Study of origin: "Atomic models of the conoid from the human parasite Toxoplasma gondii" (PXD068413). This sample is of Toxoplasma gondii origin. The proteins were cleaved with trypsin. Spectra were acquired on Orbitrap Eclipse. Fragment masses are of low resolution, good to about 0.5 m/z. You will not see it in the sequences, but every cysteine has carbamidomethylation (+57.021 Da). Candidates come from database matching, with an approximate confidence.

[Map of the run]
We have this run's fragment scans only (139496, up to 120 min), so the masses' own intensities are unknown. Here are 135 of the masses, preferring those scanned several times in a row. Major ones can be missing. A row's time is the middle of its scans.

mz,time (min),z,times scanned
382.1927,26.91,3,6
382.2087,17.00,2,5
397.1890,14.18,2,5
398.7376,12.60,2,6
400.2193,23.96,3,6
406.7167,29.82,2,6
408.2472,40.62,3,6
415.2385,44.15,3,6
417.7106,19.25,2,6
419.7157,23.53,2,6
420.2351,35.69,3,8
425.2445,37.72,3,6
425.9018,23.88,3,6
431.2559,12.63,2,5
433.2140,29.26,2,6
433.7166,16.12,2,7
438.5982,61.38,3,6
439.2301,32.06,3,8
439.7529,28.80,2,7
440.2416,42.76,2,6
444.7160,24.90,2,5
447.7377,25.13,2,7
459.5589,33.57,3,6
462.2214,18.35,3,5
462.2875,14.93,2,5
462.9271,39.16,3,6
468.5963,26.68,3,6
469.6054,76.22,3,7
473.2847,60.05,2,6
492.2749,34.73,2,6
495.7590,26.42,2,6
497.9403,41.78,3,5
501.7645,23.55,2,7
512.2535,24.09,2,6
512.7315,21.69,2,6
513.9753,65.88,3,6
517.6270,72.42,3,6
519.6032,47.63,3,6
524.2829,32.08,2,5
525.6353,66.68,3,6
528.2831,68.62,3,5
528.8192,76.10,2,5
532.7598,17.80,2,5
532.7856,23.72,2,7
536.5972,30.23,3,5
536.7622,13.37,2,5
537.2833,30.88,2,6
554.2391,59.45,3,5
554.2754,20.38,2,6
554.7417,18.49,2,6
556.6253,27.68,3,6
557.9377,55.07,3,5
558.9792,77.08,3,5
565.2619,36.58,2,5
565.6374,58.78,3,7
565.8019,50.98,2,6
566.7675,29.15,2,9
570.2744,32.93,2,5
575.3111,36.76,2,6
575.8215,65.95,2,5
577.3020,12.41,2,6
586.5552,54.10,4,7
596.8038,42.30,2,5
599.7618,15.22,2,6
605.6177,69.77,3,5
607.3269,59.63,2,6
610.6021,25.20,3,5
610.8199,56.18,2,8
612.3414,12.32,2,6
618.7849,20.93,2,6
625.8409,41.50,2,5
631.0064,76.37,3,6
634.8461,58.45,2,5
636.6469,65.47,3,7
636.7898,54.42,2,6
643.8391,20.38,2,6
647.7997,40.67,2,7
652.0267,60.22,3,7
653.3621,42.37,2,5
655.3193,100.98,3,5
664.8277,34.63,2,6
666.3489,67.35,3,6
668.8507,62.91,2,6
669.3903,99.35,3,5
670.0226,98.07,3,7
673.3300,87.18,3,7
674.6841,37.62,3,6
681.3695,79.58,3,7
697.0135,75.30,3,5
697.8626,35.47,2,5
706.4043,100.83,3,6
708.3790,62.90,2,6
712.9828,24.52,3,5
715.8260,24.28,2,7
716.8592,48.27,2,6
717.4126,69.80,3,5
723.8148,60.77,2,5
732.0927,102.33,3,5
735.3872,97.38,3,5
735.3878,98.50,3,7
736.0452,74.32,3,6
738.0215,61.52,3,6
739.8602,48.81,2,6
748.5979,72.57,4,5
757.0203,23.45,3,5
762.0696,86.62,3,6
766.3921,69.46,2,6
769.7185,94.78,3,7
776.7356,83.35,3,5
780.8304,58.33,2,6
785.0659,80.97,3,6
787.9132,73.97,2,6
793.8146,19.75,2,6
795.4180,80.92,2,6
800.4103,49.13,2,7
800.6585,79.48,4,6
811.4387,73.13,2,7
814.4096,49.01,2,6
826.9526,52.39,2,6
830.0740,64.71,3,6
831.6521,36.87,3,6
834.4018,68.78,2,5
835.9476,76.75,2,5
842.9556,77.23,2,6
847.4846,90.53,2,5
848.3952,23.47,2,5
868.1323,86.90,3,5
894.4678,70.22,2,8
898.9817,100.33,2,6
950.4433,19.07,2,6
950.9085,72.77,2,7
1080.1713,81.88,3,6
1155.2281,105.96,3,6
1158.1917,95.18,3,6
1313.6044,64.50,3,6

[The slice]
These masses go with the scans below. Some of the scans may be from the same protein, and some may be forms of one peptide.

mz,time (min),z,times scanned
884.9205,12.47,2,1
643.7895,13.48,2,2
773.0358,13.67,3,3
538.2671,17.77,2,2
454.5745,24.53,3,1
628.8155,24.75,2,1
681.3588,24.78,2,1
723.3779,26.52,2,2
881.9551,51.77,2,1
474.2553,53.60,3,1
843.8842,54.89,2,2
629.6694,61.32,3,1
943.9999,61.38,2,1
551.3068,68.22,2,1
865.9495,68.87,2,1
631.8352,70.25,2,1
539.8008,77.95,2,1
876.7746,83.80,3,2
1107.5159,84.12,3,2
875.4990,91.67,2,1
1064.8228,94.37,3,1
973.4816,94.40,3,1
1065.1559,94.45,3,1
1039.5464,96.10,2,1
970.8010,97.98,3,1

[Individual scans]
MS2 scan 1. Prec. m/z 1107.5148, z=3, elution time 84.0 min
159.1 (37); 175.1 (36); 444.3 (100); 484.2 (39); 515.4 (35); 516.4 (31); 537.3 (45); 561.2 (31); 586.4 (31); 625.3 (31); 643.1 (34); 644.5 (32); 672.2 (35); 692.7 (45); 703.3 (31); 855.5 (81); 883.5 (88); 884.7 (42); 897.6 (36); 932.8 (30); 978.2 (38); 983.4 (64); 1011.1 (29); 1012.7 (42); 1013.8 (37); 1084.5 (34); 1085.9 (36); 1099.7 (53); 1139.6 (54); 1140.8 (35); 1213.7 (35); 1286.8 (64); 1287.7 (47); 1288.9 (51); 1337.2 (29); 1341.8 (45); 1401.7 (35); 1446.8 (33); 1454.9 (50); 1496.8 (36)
Peptide call: KNEEAEAQAAGSIFSFWGGGAEAEPAEAAPAEK
Estimated confidence: good, 90%
Peak annotations: 159.1: W immonium; 444.3: y4; 515.4: y5; 586.4: y6; 883.5: y9; 884.7: y9 13C; 1012.7: y10; 1099.7: b11; 1446.8: b14; 1454.9: y16

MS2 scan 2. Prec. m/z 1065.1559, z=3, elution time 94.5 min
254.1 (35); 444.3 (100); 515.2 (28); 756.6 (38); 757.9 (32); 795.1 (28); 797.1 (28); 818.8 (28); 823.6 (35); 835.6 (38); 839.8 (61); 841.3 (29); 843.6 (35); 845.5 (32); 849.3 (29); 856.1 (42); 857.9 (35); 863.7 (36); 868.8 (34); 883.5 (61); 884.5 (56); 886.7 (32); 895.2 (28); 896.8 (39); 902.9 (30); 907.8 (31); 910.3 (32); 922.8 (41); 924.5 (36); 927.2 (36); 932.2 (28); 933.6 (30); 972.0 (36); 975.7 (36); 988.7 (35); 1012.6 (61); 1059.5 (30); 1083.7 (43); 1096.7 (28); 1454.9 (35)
Peptide call: NEEAEAQAAGSIFSFWGGGAEAEPAEAAPAEK with an M+1 precursor
Estimated confidence: tentative, 60%
Peak annotations: 444.3: b4 or y4; 883.5: y9; 927.2: b18++; 1012.6: y10; 1083.7: y11

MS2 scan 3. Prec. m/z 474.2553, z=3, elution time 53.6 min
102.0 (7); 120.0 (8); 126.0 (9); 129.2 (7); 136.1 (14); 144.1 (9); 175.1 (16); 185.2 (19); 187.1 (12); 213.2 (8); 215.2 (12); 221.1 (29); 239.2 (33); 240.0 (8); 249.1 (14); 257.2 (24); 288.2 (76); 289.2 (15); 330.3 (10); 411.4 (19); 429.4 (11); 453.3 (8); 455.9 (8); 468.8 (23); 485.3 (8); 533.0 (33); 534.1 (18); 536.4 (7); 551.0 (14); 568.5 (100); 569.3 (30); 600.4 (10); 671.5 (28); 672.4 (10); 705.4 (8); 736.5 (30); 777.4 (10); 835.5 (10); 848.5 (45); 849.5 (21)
Peptide call: KEDLSCLSSLLR
Estimated confidence: tentative, 40%
Peak annotations: 175.1: y1; 187.1: b3++; 288.2: y2; 671.5: y6-NH3; 672.4: y6-NH3 13C; 848.5: y7; 849.5: y7 13C

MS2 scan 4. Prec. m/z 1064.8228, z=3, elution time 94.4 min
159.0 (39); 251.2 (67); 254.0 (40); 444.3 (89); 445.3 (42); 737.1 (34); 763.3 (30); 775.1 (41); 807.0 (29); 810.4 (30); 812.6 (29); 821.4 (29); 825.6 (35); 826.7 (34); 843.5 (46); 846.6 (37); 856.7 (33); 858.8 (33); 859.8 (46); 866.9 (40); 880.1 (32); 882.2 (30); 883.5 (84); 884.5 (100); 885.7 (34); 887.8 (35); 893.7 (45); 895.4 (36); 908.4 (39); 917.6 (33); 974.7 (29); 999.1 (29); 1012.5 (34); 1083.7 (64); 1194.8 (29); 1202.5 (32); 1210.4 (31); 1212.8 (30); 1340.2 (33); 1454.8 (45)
Against scan 1, this peptide measures about 128.08 Da lighter. The peaks in common include scan 1's y9, y10 and y16.
Peptide call: NEEAEAQAAGSIFSFWGGGAEAEPAEAAPAEK
Estimated confidence: good, 90%
Peak annotations: 159.0: W immonium; 444.3: y4 or b4; 843.5: b8; 883.5: y9; 1012.5: y10; 1083.7: y11; 1212.8: y12; 1454.8: y16

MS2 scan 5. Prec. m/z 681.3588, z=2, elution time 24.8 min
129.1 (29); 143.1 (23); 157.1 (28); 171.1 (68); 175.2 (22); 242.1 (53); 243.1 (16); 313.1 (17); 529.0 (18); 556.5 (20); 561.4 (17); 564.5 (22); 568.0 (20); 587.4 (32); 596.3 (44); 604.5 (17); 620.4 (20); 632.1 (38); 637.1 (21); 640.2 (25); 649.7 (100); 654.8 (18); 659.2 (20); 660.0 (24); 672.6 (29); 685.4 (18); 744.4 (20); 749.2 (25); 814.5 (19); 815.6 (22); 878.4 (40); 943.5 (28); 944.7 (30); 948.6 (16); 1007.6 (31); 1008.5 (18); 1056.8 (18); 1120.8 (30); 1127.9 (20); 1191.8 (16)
Peptide call: VAALEEEM(ox)KGLR
Estimated confidence: firm, 99%
Peak annotations: 143.1: a2; 157.1: y1-H2O; 171.1: b2; 175.2: y1; 242.1: b3; 587.4: y10-H2O++; 596.3: y10++; 620.4: y5; 632.1: y11++; 672.6: p-H2O++; 878.4: y7; 1007.6: y8; 1008.5: y8 13C; 1120.8: y9; 1191.8: y10

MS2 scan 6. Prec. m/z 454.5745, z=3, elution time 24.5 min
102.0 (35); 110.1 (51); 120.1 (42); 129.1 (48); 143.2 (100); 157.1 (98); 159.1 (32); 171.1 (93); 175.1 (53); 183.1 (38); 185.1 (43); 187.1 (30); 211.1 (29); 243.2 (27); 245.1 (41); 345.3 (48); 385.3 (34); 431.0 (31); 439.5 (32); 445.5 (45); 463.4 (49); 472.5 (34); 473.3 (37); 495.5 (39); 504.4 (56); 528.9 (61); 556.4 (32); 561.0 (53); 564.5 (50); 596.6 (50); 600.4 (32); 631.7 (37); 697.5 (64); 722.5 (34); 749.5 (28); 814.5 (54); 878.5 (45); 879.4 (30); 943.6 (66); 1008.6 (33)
The same neutral mass as scan 5, in a different charge state and at about the same time. Recurring here: scan 5's b2, y1, y7, y10++ and y11++.
Peptide call: VAALEEEM(ox)KGLR
Estimated confidence: firm, 99%
Peak annotations: 143.2: a2; 157.1: y1-H2O; 171.1: b2; 175.1: y1; 345.3: y3; 445.5: b8++; 473.3: y4; 504.4: y8++; 561.0: y9++; 596.6: y10++; 631.7: y11++; 749.5: y6; 878.5: y7; 879.4: y7 13C

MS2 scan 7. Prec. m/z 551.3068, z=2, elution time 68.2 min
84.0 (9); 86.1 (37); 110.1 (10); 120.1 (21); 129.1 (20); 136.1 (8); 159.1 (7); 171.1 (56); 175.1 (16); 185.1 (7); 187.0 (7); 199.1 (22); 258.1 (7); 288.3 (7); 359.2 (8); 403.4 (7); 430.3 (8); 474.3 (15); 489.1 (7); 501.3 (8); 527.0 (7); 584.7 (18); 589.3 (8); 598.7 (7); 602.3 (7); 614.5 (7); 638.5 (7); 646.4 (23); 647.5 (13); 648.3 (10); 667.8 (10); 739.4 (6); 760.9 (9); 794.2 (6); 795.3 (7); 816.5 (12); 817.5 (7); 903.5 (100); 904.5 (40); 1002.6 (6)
Peptide call: VVSGLGDWIR
Estimated confidence: firm, 99%
Peak annotations: 86.1: L/I immonium; 159.1: W immonium; 171.1: a2; 175.1: y1; 199.1: b2; 258.1: a3; 288.3: y2; 474.3: y3; 589.3: y4; 646.4: y5; 816.5: y7; 817.5: y7 13C; 903.5: y8; 904.5: y8 13C; 1002.6: y9

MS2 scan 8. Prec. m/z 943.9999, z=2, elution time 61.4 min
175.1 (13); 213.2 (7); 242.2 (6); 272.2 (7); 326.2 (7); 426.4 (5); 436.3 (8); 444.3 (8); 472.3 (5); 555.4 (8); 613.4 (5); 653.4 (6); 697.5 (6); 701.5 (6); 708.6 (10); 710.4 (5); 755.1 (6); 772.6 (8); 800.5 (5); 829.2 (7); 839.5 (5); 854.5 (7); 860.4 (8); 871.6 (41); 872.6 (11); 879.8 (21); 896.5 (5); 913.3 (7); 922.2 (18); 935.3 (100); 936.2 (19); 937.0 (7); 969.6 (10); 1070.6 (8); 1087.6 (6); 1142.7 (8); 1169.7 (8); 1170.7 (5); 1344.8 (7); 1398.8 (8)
Peptide call: ETLQTQVTDLQGELRR
Estimated confidence: firm, 99%
Peak annotations: 175.1: y1; 213.2: b2-H2O; 326.2: b3-H2O; 426.4: y3-H2O; 472.3: b4; 613.4: y5-NH3; 701.5: b6; 708.6: y12++; 800.5: b7; 829.2: y14++; 854.5: y7-NH3; 871.6: y7; 872.6: y7 13C; 879.8: y15++; 935.3: p-H2O++; 969.6: y8-NH3; 1070.6: y9-NH3; 1087.6: y9; 1169.7: y10-NH3; 1170.7: y10-NH3 13C; 1398.8: y12-NH3

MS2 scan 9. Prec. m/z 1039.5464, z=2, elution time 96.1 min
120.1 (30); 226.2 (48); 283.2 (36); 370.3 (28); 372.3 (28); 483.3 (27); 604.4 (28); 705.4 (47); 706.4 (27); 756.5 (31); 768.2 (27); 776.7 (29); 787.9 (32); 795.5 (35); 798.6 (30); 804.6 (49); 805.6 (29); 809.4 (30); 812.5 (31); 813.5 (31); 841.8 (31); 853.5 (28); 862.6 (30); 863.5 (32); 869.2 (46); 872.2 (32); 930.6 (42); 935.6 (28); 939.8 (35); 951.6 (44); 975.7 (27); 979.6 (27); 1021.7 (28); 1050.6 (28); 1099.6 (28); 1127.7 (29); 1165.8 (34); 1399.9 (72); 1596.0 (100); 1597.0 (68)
Peptide call: LSGPQPVSFDVFVTNLETK
Estimated confidence: firm, 99%
Peak annotations: 120.1: F immonium; 483.3: b5; 604.4: y5; 705.4: y6; 706.4: y6 13C; 798.6: y14++; 804.6: y7; 805.6: y7 13C; 862.6: y15++; 939.8: y17++; 951.6: y8; 1050.6: y9; 1099.6: a11; 1127.7: b11; 1165.8: y10; 1399.9: y12; 1596.0: y14; 1597.0: y14 13C

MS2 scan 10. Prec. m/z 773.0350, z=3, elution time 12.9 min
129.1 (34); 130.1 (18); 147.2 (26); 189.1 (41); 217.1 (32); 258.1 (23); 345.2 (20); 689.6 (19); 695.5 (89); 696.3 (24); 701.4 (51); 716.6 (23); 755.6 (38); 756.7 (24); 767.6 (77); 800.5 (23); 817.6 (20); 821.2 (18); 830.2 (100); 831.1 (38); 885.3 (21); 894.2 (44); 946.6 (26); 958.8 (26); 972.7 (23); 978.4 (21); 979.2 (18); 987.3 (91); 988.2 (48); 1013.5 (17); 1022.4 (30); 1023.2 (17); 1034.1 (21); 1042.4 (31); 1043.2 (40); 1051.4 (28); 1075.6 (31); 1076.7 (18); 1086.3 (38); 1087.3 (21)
Peptide call: SEQGEKPEQTQEETGREVQK
Estimated confidence: firm, 99%
Peak annotations: 129.1: y1-H2O; 147.2: y1; 189.1: a2; 217.1: b2; 345.2: b3; 701.4: y18+++; 716.6: y6; 800.5: y7-NH3; 817.6: y7; 830.2: y14++ or b15++; 894.2: y15++; 946.6: y8; 958.8: y16++; 972.7: b17++; 987.3: y17++; 1013.5: b9; 1022.4: b18++; 1051.4: y18++; 1075.6: y9; 1076.7: y9 13C; 1086.3: b19++

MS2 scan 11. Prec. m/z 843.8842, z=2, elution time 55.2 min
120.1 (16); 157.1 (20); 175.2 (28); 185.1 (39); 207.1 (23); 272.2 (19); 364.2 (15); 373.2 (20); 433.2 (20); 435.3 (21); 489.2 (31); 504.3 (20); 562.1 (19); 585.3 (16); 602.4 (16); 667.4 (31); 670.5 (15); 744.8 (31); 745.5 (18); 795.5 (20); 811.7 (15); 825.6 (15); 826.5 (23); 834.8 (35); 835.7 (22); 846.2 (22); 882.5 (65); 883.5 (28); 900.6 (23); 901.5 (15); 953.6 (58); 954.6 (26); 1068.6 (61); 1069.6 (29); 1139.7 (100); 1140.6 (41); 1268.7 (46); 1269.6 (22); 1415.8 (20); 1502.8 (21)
Peptide call: IASFEADASQYAEER
Estimated confidence: firm, 99%
Peak annotations: 120.1: F immonium; 157.1: a2 or y1-H2O; 175.2: y1; 185.1: b2; 272.2: b3; 433.2: y3; 504.3: y4; 667.4: y5; 795.5: y6; 834.8: p-H2O++; 882.5: y7; 883.5: y7 13C; 953.6: y8; 954.6: y8 13C; 1068.6: y9; 1069.6: y9 13C; 1139.7: y10; 1140.6: y10 13C; 1268.7: y11; 1269.6: y11 13C; 1415.8: y12; 1502.8: y13

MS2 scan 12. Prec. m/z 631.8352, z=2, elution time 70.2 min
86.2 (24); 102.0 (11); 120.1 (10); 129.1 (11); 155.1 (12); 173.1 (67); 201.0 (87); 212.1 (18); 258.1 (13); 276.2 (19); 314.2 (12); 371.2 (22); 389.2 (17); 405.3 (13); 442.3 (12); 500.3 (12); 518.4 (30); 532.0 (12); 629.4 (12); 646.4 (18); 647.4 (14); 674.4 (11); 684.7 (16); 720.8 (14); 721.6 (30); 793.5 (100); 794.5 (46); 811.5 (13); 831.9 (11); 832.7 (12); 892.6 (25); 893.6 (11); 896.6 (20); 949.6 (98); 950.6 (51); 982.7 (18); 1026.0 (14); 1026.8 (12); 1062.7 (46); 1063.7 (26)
Peptide call: AELGVFQELEK
Estimated confidence: firm, 99%
Peak annotations: 86.2: L/I immonium; 120.1: F immonium; 129.1: y1-H2O; 173.1: a2; 201.0: b2; 258.1: y2-H2O; 276.2: y2; 314.2: b3; 371.2: b4; 389.2: y3; 442.3: a5; 500.3: y4-H2O; 518.4: y4; 532.0: y9++; 629.4: y5-NH3; 646.4: y5; 793.5: y6; 794.5: y6 13C; 892.6: y7; 893.6: y7 13C; 949.6: y8; 950.6: y8 13C; 1062.7: y9; 1063.7: y9 13C

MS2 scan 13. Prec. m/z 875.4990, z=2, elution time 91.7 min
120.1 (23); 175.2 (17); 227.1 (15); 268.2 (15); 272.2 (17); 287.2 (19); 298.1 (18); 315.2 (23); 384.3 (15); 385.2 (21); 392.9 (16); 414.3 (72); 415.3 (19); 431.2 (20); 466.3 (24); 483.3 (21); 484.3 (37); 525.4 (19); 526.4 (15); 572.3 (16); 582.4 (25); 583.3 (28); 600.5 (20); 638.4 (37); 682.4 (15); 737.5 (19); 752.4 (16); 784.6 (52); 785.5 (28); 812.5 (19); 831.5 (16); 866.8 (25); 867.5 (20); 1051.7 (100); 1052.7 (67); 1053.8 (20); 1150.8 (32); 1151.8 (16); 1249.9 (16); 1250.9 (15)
Peptide call: QWSVVVPAAGDLIPVAK
Estimated confidence: good, 90%
Peak annotations: 287.2: a2; 298.1: b2-NH3; 315.2: b2; 384.3: b3-H2O; 385.2: b3-NH3; 414.3: y4; 415.3: y4 13C; 483.3: b4-H2O; 484.3: b4-NH3; 582.4: b5-H2O; 583.3: b5-NH3; 600.5: b5; 682.4: b6-NH3; 737.5: y7-H2O; 812.5: y8; 866.8: p-H2O++; 1051.7: y11; 1052.7: y11 13C; 1150.8: y12; 1151.8: y12 13C; 1249.9: y13; 1250.9: y13 13C

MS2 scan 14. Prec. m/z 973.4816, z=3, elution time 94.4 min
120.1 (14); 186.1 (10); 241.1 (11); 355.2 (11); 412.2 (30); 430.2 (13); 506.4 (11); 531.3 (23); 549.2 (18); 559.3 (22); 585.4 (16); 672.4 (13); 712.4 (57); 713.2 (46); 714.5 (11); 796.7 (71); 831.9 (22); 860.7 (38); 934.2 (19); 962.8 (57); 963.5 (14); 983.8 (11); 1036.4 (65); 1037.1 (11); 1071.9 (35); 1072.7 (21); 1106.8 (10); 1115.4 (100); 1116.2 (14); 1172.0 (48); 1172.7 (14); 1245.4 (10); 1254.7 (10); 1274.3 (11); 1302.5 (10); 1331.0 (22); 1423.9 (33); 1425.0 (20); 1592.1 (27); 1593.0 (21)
Peptide call: EEGGGFLSAFGFGAPAPPEKEEEPSILR
Estimated confidence: firm, 99%
Peak annotations: 120.1: F immonium; 355.2: b4-H2O; 412.2: b5-H2O; 430.2: b5; 585.4: y5; 672.4: b7-H2O; 713.2: b15++; 714.5: y6; 796.7: y14++; 860.7: y16++; 934.2: y17++; 962.8: y18++; 1036.4: y19++; 1071.9: y20++; 1115.4: y21++; 1172.0: y22++; 1245.4: y23++; 1302.5: y25++; 1331.0: y26++; 1423.9: y12; 1592.1: y14

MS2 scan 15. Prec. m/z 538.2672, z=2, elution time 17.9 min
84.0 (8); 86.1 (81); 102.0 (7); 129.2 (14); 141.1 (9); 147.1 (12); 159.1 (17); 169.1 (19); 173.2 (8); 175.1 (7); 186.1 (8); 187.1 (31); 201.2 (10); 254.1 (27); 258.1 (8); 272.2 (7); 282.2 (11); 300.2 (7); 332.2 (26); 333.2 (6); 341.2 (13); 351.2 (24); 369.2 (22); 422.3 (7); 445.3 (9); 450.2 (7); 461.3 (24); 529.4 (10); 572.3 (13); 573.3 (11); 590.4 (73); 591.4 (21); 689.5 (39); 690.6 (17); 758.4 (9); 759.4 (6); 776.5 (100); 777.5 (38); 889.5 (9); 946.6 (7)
Peptide call: EGISVEEGQK
Estimated confidence: firm, 99%
Peak annotations: 86.1: L/I immonium; 102.0: a1; 129.2: y1-H2O; 147.1: y1; 159.1: a2; 169.1: b2-H2O; 187.1: b2; 258.1: y2-NH3; 272.2: a3; 282.2: b3-H2O; 300.2: b3; 332.2: y3; 369.2: b4-H2O; 445.3: y8++; 461.3: y4; 529.4: p-H2O++; 572.3: y5-H2O; 590.4: y5; 591.4: y5 13C; 689.5: y6; 690.6: y6 13C; 758.4: y7-H2O; 776.5: y7; 777.5: y7 13C; 889.5: y8; 946.6: y9

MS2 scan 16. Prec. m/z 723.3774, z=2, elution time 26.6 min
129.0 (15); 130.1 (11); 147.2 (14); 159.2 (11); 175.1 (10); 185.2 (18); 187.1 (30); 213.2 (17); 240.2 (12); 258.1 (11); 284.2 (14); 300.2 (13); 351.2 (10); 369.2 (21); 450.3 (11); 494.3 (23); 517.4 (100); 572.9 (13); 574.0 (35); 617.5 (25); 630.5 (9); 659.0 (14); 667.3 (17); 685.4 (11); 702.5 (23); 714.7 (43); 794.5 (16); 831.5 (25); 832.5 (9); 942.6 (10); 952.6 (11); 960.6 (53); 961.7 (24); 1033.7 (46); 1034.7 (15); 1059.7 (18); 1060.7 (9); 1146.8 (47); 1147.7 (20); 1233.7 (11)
Against scan 15, the neutral mass is about 370.22 Da heavier. The peaks in common include that scan's b2, b3 and y1. Shifted by that mass: that scan's y3 to 702.5 (y6 here), y4 to 831.5 (y7 here), y5 to 960.6 (y8 here), y6 to 1059.7 (y9 here), y7 to 1146.8 (y10 here).
Peptide call: EGISVEEGQKLEK
Estimated confidence: firm, 99%
Peak annotations: 147.2: y1; 159.2: a2; 187.1: b2; 258.1: y2-H2O; 300.2: b3; 369.2: b4-H2O; 517.4: y4; 574.0: y10++; 630.5: y11++; 659.0: y12++; 685.4: y6-NH3; 702.5: y6; 714.7: p-H2O++; 831.5: y7; 832.5: y7 13C; 942.6: y8-H2O; 960.6: y8; 961.7: y8 13C; 1059.7: y9; 1060.7: y9 13C; 1146.8: y10; 1147.7: y10 13C

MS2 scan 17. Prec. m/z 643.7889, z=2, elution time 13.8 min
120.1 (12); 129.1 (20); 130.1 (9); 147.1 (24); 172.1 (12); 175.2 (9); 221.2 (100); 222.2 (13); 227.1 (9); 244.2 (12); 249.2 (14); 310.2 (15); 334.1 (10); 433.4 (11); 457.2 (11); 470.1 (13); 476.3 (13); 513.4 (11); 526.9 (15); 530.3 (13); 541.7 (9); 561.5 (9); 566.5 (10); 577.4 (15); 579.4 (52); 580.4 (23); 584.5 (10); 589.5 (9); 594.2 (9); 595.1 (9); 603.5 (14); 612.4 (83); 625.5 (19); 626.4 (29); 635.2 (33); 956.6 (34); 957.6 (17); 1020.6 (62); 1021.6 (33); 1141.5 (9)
Peptide call: no reliable match

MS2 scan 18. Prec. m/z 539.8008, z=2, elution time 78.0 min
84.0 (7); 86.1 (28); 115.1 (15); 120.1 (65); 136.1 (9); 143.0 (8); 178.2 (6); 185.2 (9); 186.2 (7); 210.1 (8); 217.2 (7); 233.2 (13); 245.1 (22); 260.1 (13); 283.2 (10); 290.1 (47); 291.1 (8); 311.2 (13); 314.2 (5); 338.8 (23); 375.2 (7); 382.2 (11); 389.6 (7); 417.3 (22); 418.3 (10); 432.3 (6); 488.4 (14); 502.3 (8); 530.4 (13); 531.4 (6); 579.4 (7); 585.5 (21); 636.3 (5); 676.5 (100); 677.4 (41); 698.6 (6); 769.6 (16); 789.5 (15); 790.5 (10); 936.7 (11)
Peptide call: AAFLPFGDIK
Estimated confidence: firm, 99%
Peak annotations: 86.1: L/I immonium; 115.1: a2; 120.1: F immonium; 143.0: b2; 260.1: y2; 290.1: b3; 338.8: y6++; 432.3: y4; 579.4: y5; 676.5: y6; 677.4: y6 13C; 789.5: y7; 790.5: y7 13C; 936.7: y8

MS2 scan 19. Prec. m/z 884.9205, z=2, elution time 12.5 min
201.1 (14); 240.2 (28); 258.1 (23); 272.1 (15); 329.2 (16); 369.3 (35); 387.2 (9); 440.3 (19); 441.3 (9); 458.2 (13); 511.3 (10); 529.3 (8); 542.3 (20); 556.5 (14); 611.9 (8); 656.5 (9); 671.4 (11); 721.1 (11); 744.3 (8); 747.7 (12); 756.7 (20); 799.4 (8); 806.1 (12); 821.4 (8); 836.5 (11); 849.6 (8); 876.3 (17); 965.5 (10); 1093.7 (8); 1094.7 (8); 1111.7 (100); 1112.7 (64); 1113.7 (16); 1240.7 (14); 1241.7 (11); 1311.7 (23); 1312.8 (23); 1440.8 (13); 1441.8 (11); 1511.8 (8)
Peptide call: ASVAEAEPSQKEHEEK
Estimated confidence: firm, 99%
Peak annotations: 240.2: b3-H2O; 258.1: b3; 329.2: b4; 387.2: y3-H2O; 440.3: b5-H2O; 458.2: b5; 511.3: b6-H2O; 529.3: b6; 542.3: y4; 556.5: y9++; 611.9: y10-H2O++; 656.5: y11++; 671.4: y5; 721.1: y12++; 747.7: b14++ or y13-H2O++; 756.7: y13++; 799.4: y6; 806.1: y14++; 849.6: y15++; 876.3: p-H2O++; 1093.7: y9-H2O; 1111.7: y9; 1112.7: y9 13C; 1240.7: y10; 1241.7: y10 13C; 1311.7: y11; 1312.8: y11 13C; 1440.8: y12; 1441.8: y12 13C; 1511.8: y13

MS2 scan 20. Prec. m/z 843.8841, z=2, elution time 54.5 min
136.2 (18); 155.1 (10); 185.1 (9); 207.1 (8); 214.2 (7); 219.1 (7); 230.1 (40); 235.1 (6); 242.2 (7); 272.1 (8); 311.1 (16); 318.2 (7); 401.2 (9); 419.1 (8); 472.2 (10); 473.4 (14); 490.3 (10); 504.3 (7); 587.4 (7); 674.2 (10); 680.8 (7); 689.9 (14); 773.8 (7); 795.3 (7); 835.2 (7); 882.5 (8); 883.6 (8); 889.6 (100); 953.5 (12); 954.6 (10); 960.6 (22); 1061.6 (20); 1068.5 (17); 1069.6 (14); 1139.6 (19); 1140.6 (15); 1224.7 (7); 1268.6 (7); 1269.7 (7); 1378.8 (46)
The same precursor as scan 11. Recurring here: scan 11's b3, y4, y6, y7, y8, y9, y10 and y11.
Peptide call: IASFEADASQYAEER
Estimated confidence: firm, 99%
Peak annotations: 136.2: Y immonium; 185.1: b2; 272.1: b3; 401.2: b4-H2O; 419.1: b4; 504.3: y4; 795.3: y6; 882.5: y7; 953.5: y8; 1068.5: y9; 1069.6: y9 13C; 1139.6: y10; 1140.6: y10 13C; 1268.6: y11

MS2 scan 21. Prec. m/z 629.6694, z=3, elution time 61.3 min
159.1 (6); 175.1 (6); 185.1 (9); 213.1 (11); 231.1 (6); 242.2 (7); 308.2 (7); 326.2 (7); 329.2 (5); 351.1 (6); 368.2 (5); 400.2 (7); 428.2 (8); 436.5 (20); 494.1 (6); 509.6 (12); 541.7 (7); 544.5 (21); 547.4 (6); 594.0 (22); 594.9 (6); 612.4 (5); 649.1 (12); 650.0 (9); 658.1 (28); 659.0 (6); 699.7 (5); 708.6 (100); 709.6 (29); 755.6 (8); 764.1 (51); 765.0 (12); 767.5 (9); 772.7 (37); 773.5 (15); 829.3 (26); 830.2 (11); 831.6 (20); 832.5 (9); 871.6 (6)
Same neutral mass as scan 8, in a different charge state and at about the same time. Recurring here: scan 8's y1, y7, y12++ and y14++.
Peptide call: ETLQTQVTDLQGELRR
Estimated confidence: firm, 99%
Peak annotations: 175.1: y1; 213.1: b2-H2O; 231.1: b2; 326.2: b3-H2O; 436.5: y7++; 494.1: y8++; 544.5: y9++; 594.0: y10++; 612.4: y5-H2O; 649.1: y11-H2O++ or b12-H2O++; 658.1: y11++ or b12++; 708.6: y12++; 772.7: y13++; 829.3: y14++; 871.6: y7

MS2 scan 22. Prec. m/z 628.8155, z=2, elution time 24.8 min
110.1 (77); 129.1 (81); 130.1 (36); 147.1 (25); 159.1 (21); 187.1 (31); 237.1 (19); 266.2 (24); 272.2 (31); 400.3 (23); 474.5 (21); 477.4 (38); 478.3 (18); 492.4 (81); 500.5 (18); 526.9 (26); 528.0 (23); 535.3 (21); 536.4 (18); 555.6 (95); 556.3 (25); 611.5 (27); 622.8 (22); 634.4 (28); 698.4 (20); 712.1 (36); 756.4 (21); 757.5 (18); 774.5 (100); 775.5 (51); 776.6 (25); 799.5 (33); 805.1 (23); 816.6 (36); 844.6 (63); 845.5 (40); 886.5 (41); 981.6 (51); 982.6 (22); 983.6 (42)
Peptide call: no peptide assigned

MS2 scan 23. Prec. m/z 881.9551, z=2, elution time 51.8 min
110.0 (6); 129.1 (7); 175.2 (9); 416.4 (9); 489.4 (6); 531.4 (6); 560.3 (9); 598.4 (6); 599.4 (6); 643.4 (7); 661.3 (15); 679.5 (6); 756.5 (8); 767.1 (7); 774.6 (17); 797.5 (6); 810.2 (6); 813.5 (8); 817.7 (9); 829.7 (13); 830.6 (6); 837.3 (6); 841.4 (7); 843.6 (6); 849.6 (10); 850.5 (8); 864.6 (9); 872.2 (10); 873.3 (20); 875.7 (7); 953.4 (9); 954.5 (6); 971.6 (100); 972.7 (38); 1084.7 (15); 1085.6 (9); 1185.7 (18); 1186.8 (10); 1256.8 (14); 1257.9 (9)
Peptide call: SGAGSM(ox)ATIPTIEDLKR
Estimated confidence: firm, 99%
Peak annotations: 175.2: y1; 416.4: y3; 489.4: b6-H2O; 531.4: y4; 560.3: b7-H2O; 643.4: y5-NH3; 661.3: b8-H2O; 679.5: b8; 756.5: y6-NH3; 774.6: y14++; 810.2: y15++; 829.7: y16-H2O++; 873.3: p-H2O++; 971.6: y8; 972.7: y8 13C; 1084.7: y9; 1185.7: y10; 1186.8: y10 13C; 1256.8: y11; 1257.9: y11 13C

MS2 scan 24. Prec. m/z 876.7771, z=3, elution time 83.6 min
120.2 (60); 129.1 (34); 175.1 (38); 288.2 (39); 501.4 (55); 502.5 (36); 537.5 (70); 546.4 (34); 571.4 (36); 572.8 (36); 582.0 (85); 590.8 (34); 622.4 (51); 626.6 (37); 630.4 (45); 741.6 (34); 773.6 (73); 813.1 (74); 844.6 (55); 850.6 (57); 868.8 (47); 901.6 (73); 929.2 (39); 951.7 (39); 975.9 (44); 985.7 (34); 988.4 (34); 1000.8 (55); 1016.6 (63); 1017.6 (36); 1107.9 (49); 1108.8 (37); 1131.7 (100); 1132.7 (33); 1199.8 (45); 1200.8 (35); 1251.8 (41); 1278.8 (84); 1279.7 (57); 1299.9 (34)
Peptide call: LTAGASEPPPTSAAVFDDGASDIAVLR
Estimated confidence: firm, 99%
Peak annotations: 120.2: F immonium; 175.1: y1; 288.2: y2; 501.4: b6; 571.4: y5; 582.0: b13-H2O++; 590.8: b13++; 626.6: b14++; 630.4: b7; 773.6: y7; 844.6: y8; 901.6: y9; 951.7: y19++; 1016.6: y10; 1017.6: y10 13C; 1131.7: y11; 1132.7: y11 13C; 1251.8: b14; 1278.8: y12; 1279.7: y12 13C

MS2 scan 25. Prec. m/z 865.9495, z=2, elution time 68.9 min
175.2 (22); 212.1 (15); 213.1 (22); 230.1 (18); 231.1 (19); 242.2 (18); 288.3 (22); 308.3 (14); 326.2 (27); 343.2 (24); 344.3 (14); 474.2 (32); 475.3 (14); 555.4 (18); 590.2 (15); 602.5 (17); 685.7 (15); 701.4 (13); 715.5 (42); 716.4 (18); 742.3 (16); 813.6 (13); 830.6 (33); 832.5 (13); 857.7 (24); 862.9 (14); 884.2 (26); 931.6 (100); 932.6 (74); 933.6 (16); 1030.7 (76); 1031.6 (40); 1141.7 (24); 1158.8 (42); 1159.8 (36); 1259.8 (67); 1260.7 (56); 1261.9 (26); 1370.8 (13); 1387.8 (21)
Against scan 8, this peptide measures about 156.10 Da lighter. Recurring here: that scan's b6 and y1. Moved by the same mass: that scan's y7 to 715.5 (y6 here), y9 to 931.6 (y8 here).
Peptide call: ETLQTQVTDLQGELR
Estimated confidence: firm, 99%
Peak annotations: 175.2: y1; 213.1: b2-H2O; 231.1: b2; 288.3: y2; 326.2: b3-H2O; 344.3: b3; 474.2: y4; 475.3: y4 13C; 555.4: b5-H2O; 602.5: y5; 701.4: b6; 715.5: y6; 716.4: y6 13C; 830.6: y7; 931.6: y8; 932.6: y8 13C; 1030.7: y9; 1031.6: y9 13C; 1141.7: y10-NH3; 1158.8: y10; 1159.8: y10 13C; 1259.8: y11; 1260.7: y11 13C; 1370.8: y12-NH3; 1387.8: y12

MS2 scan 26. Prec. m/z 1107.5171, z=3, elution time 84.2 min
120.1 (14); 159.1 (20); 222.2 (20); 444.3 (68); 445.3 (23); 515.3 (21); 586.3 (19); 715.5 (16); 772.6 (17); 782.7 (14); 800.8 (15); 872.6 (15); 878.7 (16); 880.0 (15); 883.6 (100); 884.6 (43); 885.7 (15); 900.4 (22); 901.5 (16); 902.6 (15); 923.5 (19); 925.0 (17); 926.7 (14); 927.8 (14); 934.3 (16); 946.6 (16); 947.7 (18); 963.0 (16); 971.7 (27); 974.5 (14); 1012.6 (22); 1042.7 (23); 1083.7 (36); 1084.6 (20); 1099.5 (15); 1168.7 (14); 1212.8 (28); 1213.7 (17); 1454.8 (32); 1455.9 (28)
The same precursor as scan 1 and at about the same time. Shared peaks include that scan's b11, y4, y5, y6, y9, y10 and y16.
Peptide call: KNEEAEAQAAGSIFSFWGGGAEAEPAEAAPAEK
Estimated confidence: good, 90%
Peak annotations: 120.1: F immonium; 159.1: W immonium; 444.3: y4; 445.3: y4 13C; 515.3: y5; 586.3: y6; 715.5: y7; 772.6: b7; 872.6: a8; 883.6: y9; 884.6: y9 13C; 900.4: b8; 901.5: b8 13C; 925.0: b17-H2O++; 934.3: b17++; 971.7: b9; 1012.6: y10; 1042.7: b10; 1083.7: y11; 1084.6: y11 13C; 1099.5: b11; 1168.7: b12-H2O; 1212.8: y12; 1213.7: y12 13C; 1454.8: y16; 1455.9: y16 13C

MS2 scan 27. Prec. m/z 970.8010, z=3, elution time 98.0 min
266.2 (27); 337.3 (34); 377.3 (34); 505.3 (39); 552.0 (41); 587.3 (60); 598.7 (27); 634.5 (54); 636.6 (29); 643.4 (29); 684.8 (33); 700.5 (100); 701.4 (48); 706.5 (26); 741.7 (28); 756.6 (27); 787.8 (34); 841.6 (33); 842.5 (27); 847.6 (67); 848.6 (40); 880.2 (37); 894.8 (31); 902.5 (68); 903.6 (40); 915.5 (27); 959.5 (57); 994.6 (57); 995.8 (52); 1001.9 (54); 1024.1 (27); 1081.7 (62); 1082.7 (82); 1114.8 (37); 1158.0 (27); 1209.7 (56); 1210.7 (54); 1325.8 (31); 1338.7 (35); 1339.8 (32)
Peptide call: LRSDDPFAGPASAASEEGASFFPLLSDR
Estimated confidence: firm, 99%
Peak annotations: 377.3: y3; 587.3: b5; 643.4: b13++; 700.5: y6; 701.4: y6 13C; 847.6: y7; 848.6: y7 13C; 880.2: b18++; 902.5: b8; 903.6: b8 13C; 915.5: b19++; 959.5: b9; 994.6: y8; 1081.7: y9; 1209.7: y11; 1210.7: y11 13C; 1338.7: y12; 1339.8: y12 13C

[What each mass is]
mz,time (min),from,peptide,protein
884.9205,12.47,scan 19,ASVAEAEPSQKEHEEK,G protein gamma domain-containing protein (A0A7J6KFX7)
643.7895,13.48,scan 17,unlabelled,-
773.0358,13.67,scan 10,SEQGEKPEQTQEETGREVQK,G protein gamma domain-containing protein (A0A7J6KFX7)
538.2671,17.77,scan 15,EGISVEEGQK,G protein gamma domain-containing protein (A0A7J6KFX7)
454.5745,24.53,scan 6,VAALEEEM(ox)KGLR,G protein gamma domain-containing protein (A0A7J6KFX7)
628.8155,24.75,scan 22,unlabelled,-
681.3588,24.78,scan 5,VAALEEEM(ox)KGLR,G protein gamma domain-containing protein (A0A7J6KFX7)
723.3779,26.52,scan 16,EGISVEEGQKLEK,G protein gamma domain-containing protein (A0A7J6KFX7)
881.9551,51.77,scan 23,SGAGSM(ox)ATIPTIEDLKR,G protein gamma domain-containing protein (A0A7J6KFX7)
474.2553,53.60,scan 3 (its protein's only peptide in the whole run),KEDLSCLSSLLR (only a guess),"DEAD/DEAH box helicase domain-containing protein (S8F488), if the peptide is right (rests on one peptide)"
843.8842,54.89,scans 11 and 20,IASFEADASQYAEER,G protein gamma domain-containing protein (A0A7J6KFX7)
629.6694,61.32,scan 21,ETLQTQVTDLQGELRR,G protein gamma domain-containing protein (A0A7J6KFX7)
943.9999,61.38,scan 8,ETLQTQVTDLQGELRR,G protein gamma domain-containing protein (A0A7J6KFX7)
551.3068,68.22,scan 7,VVSGLGDWIR,Uncharacterized protein (S8EZ80)
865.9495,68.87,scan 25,ETLQTQVTDLQGELR,G protein gamma domain-containing protein (A0A7J6KFX7)
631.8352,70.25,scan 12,AELGVFQELEK,G protein gamma domain-containing protein (A0A7J6KFX7)
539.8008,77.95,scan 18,AAFLPFGDIK,"Peptidyl-prolyl cis-trans isomerase E, putative (A0A125YIH8)"
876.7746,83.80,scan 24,LTAGASEPPPTSAAVFDDGASDIAVLR,Uncharacterized protein (S8EZ80)
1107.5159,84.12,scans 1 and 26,KNEEAEAQAAGSIFSFWGGGAEAEPAEAAPAEK,G protein gamma domain-containing protein (A0A7J6KFX7)
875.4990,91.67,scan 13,QWSVVVPAAGDLIPVAK,G protein gamma domain-containing protein (A0A7J6KFX7)
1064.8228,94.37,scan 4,NEEAEAQAAGSIFSFWGGGAEAEPAEAAPAEK,G protein gamma domain-containing protein (A0A7J6KFX7)
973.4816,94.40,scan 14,EEGGGFLSAFGFGAPAPPEKEEEPSILR,G protein gamma domain-containing protein (A0A7J6KFX7)
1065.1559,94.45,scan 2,NEEAEAQAAGSIFSFWGGGAEAEPAEAAPAEK with an M+1 precursor (uncertain),"G protein gamma domain-containing protein (A0A7J6KFX7), if the peptide is right"
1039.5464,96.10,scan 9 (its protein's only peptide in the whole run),LSGPQPVSFDVFVTNLETK,Uncharacterized protein (S8GEE6) (rests on one peptide)
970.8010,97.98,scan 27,LRSDDPFAGPASAASEEGASFFPLLSDR,Uncharacterized protein (S8EZ80)

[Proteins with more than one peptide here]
- Scans 1, 4, 5, 6, 8, 10, 11, 12, 13, 14, 15, 16, 19, 20, 21, 23, 25 and 26: 14 peptides of G protein gamma domain-containing protein (TGRH88_005250, A0A7J6KFX7). These scans cover residues 2794-2806, 2823-2839, 2861-2891, 2894-2904, 2912-2944, 2985-3001, 3061-3080, 3124-3135, 3145-3160 and 3332-3359 of its 3402 residues. Scan 2 may belong here too.
- Scans 7, 24 and 27: 3 peptides of Uncharacterized protein (TGME49_275490, S8EZ80). These scans cover residues 57-83, 1488-1497 and 1724-1751 of its 2004 residues.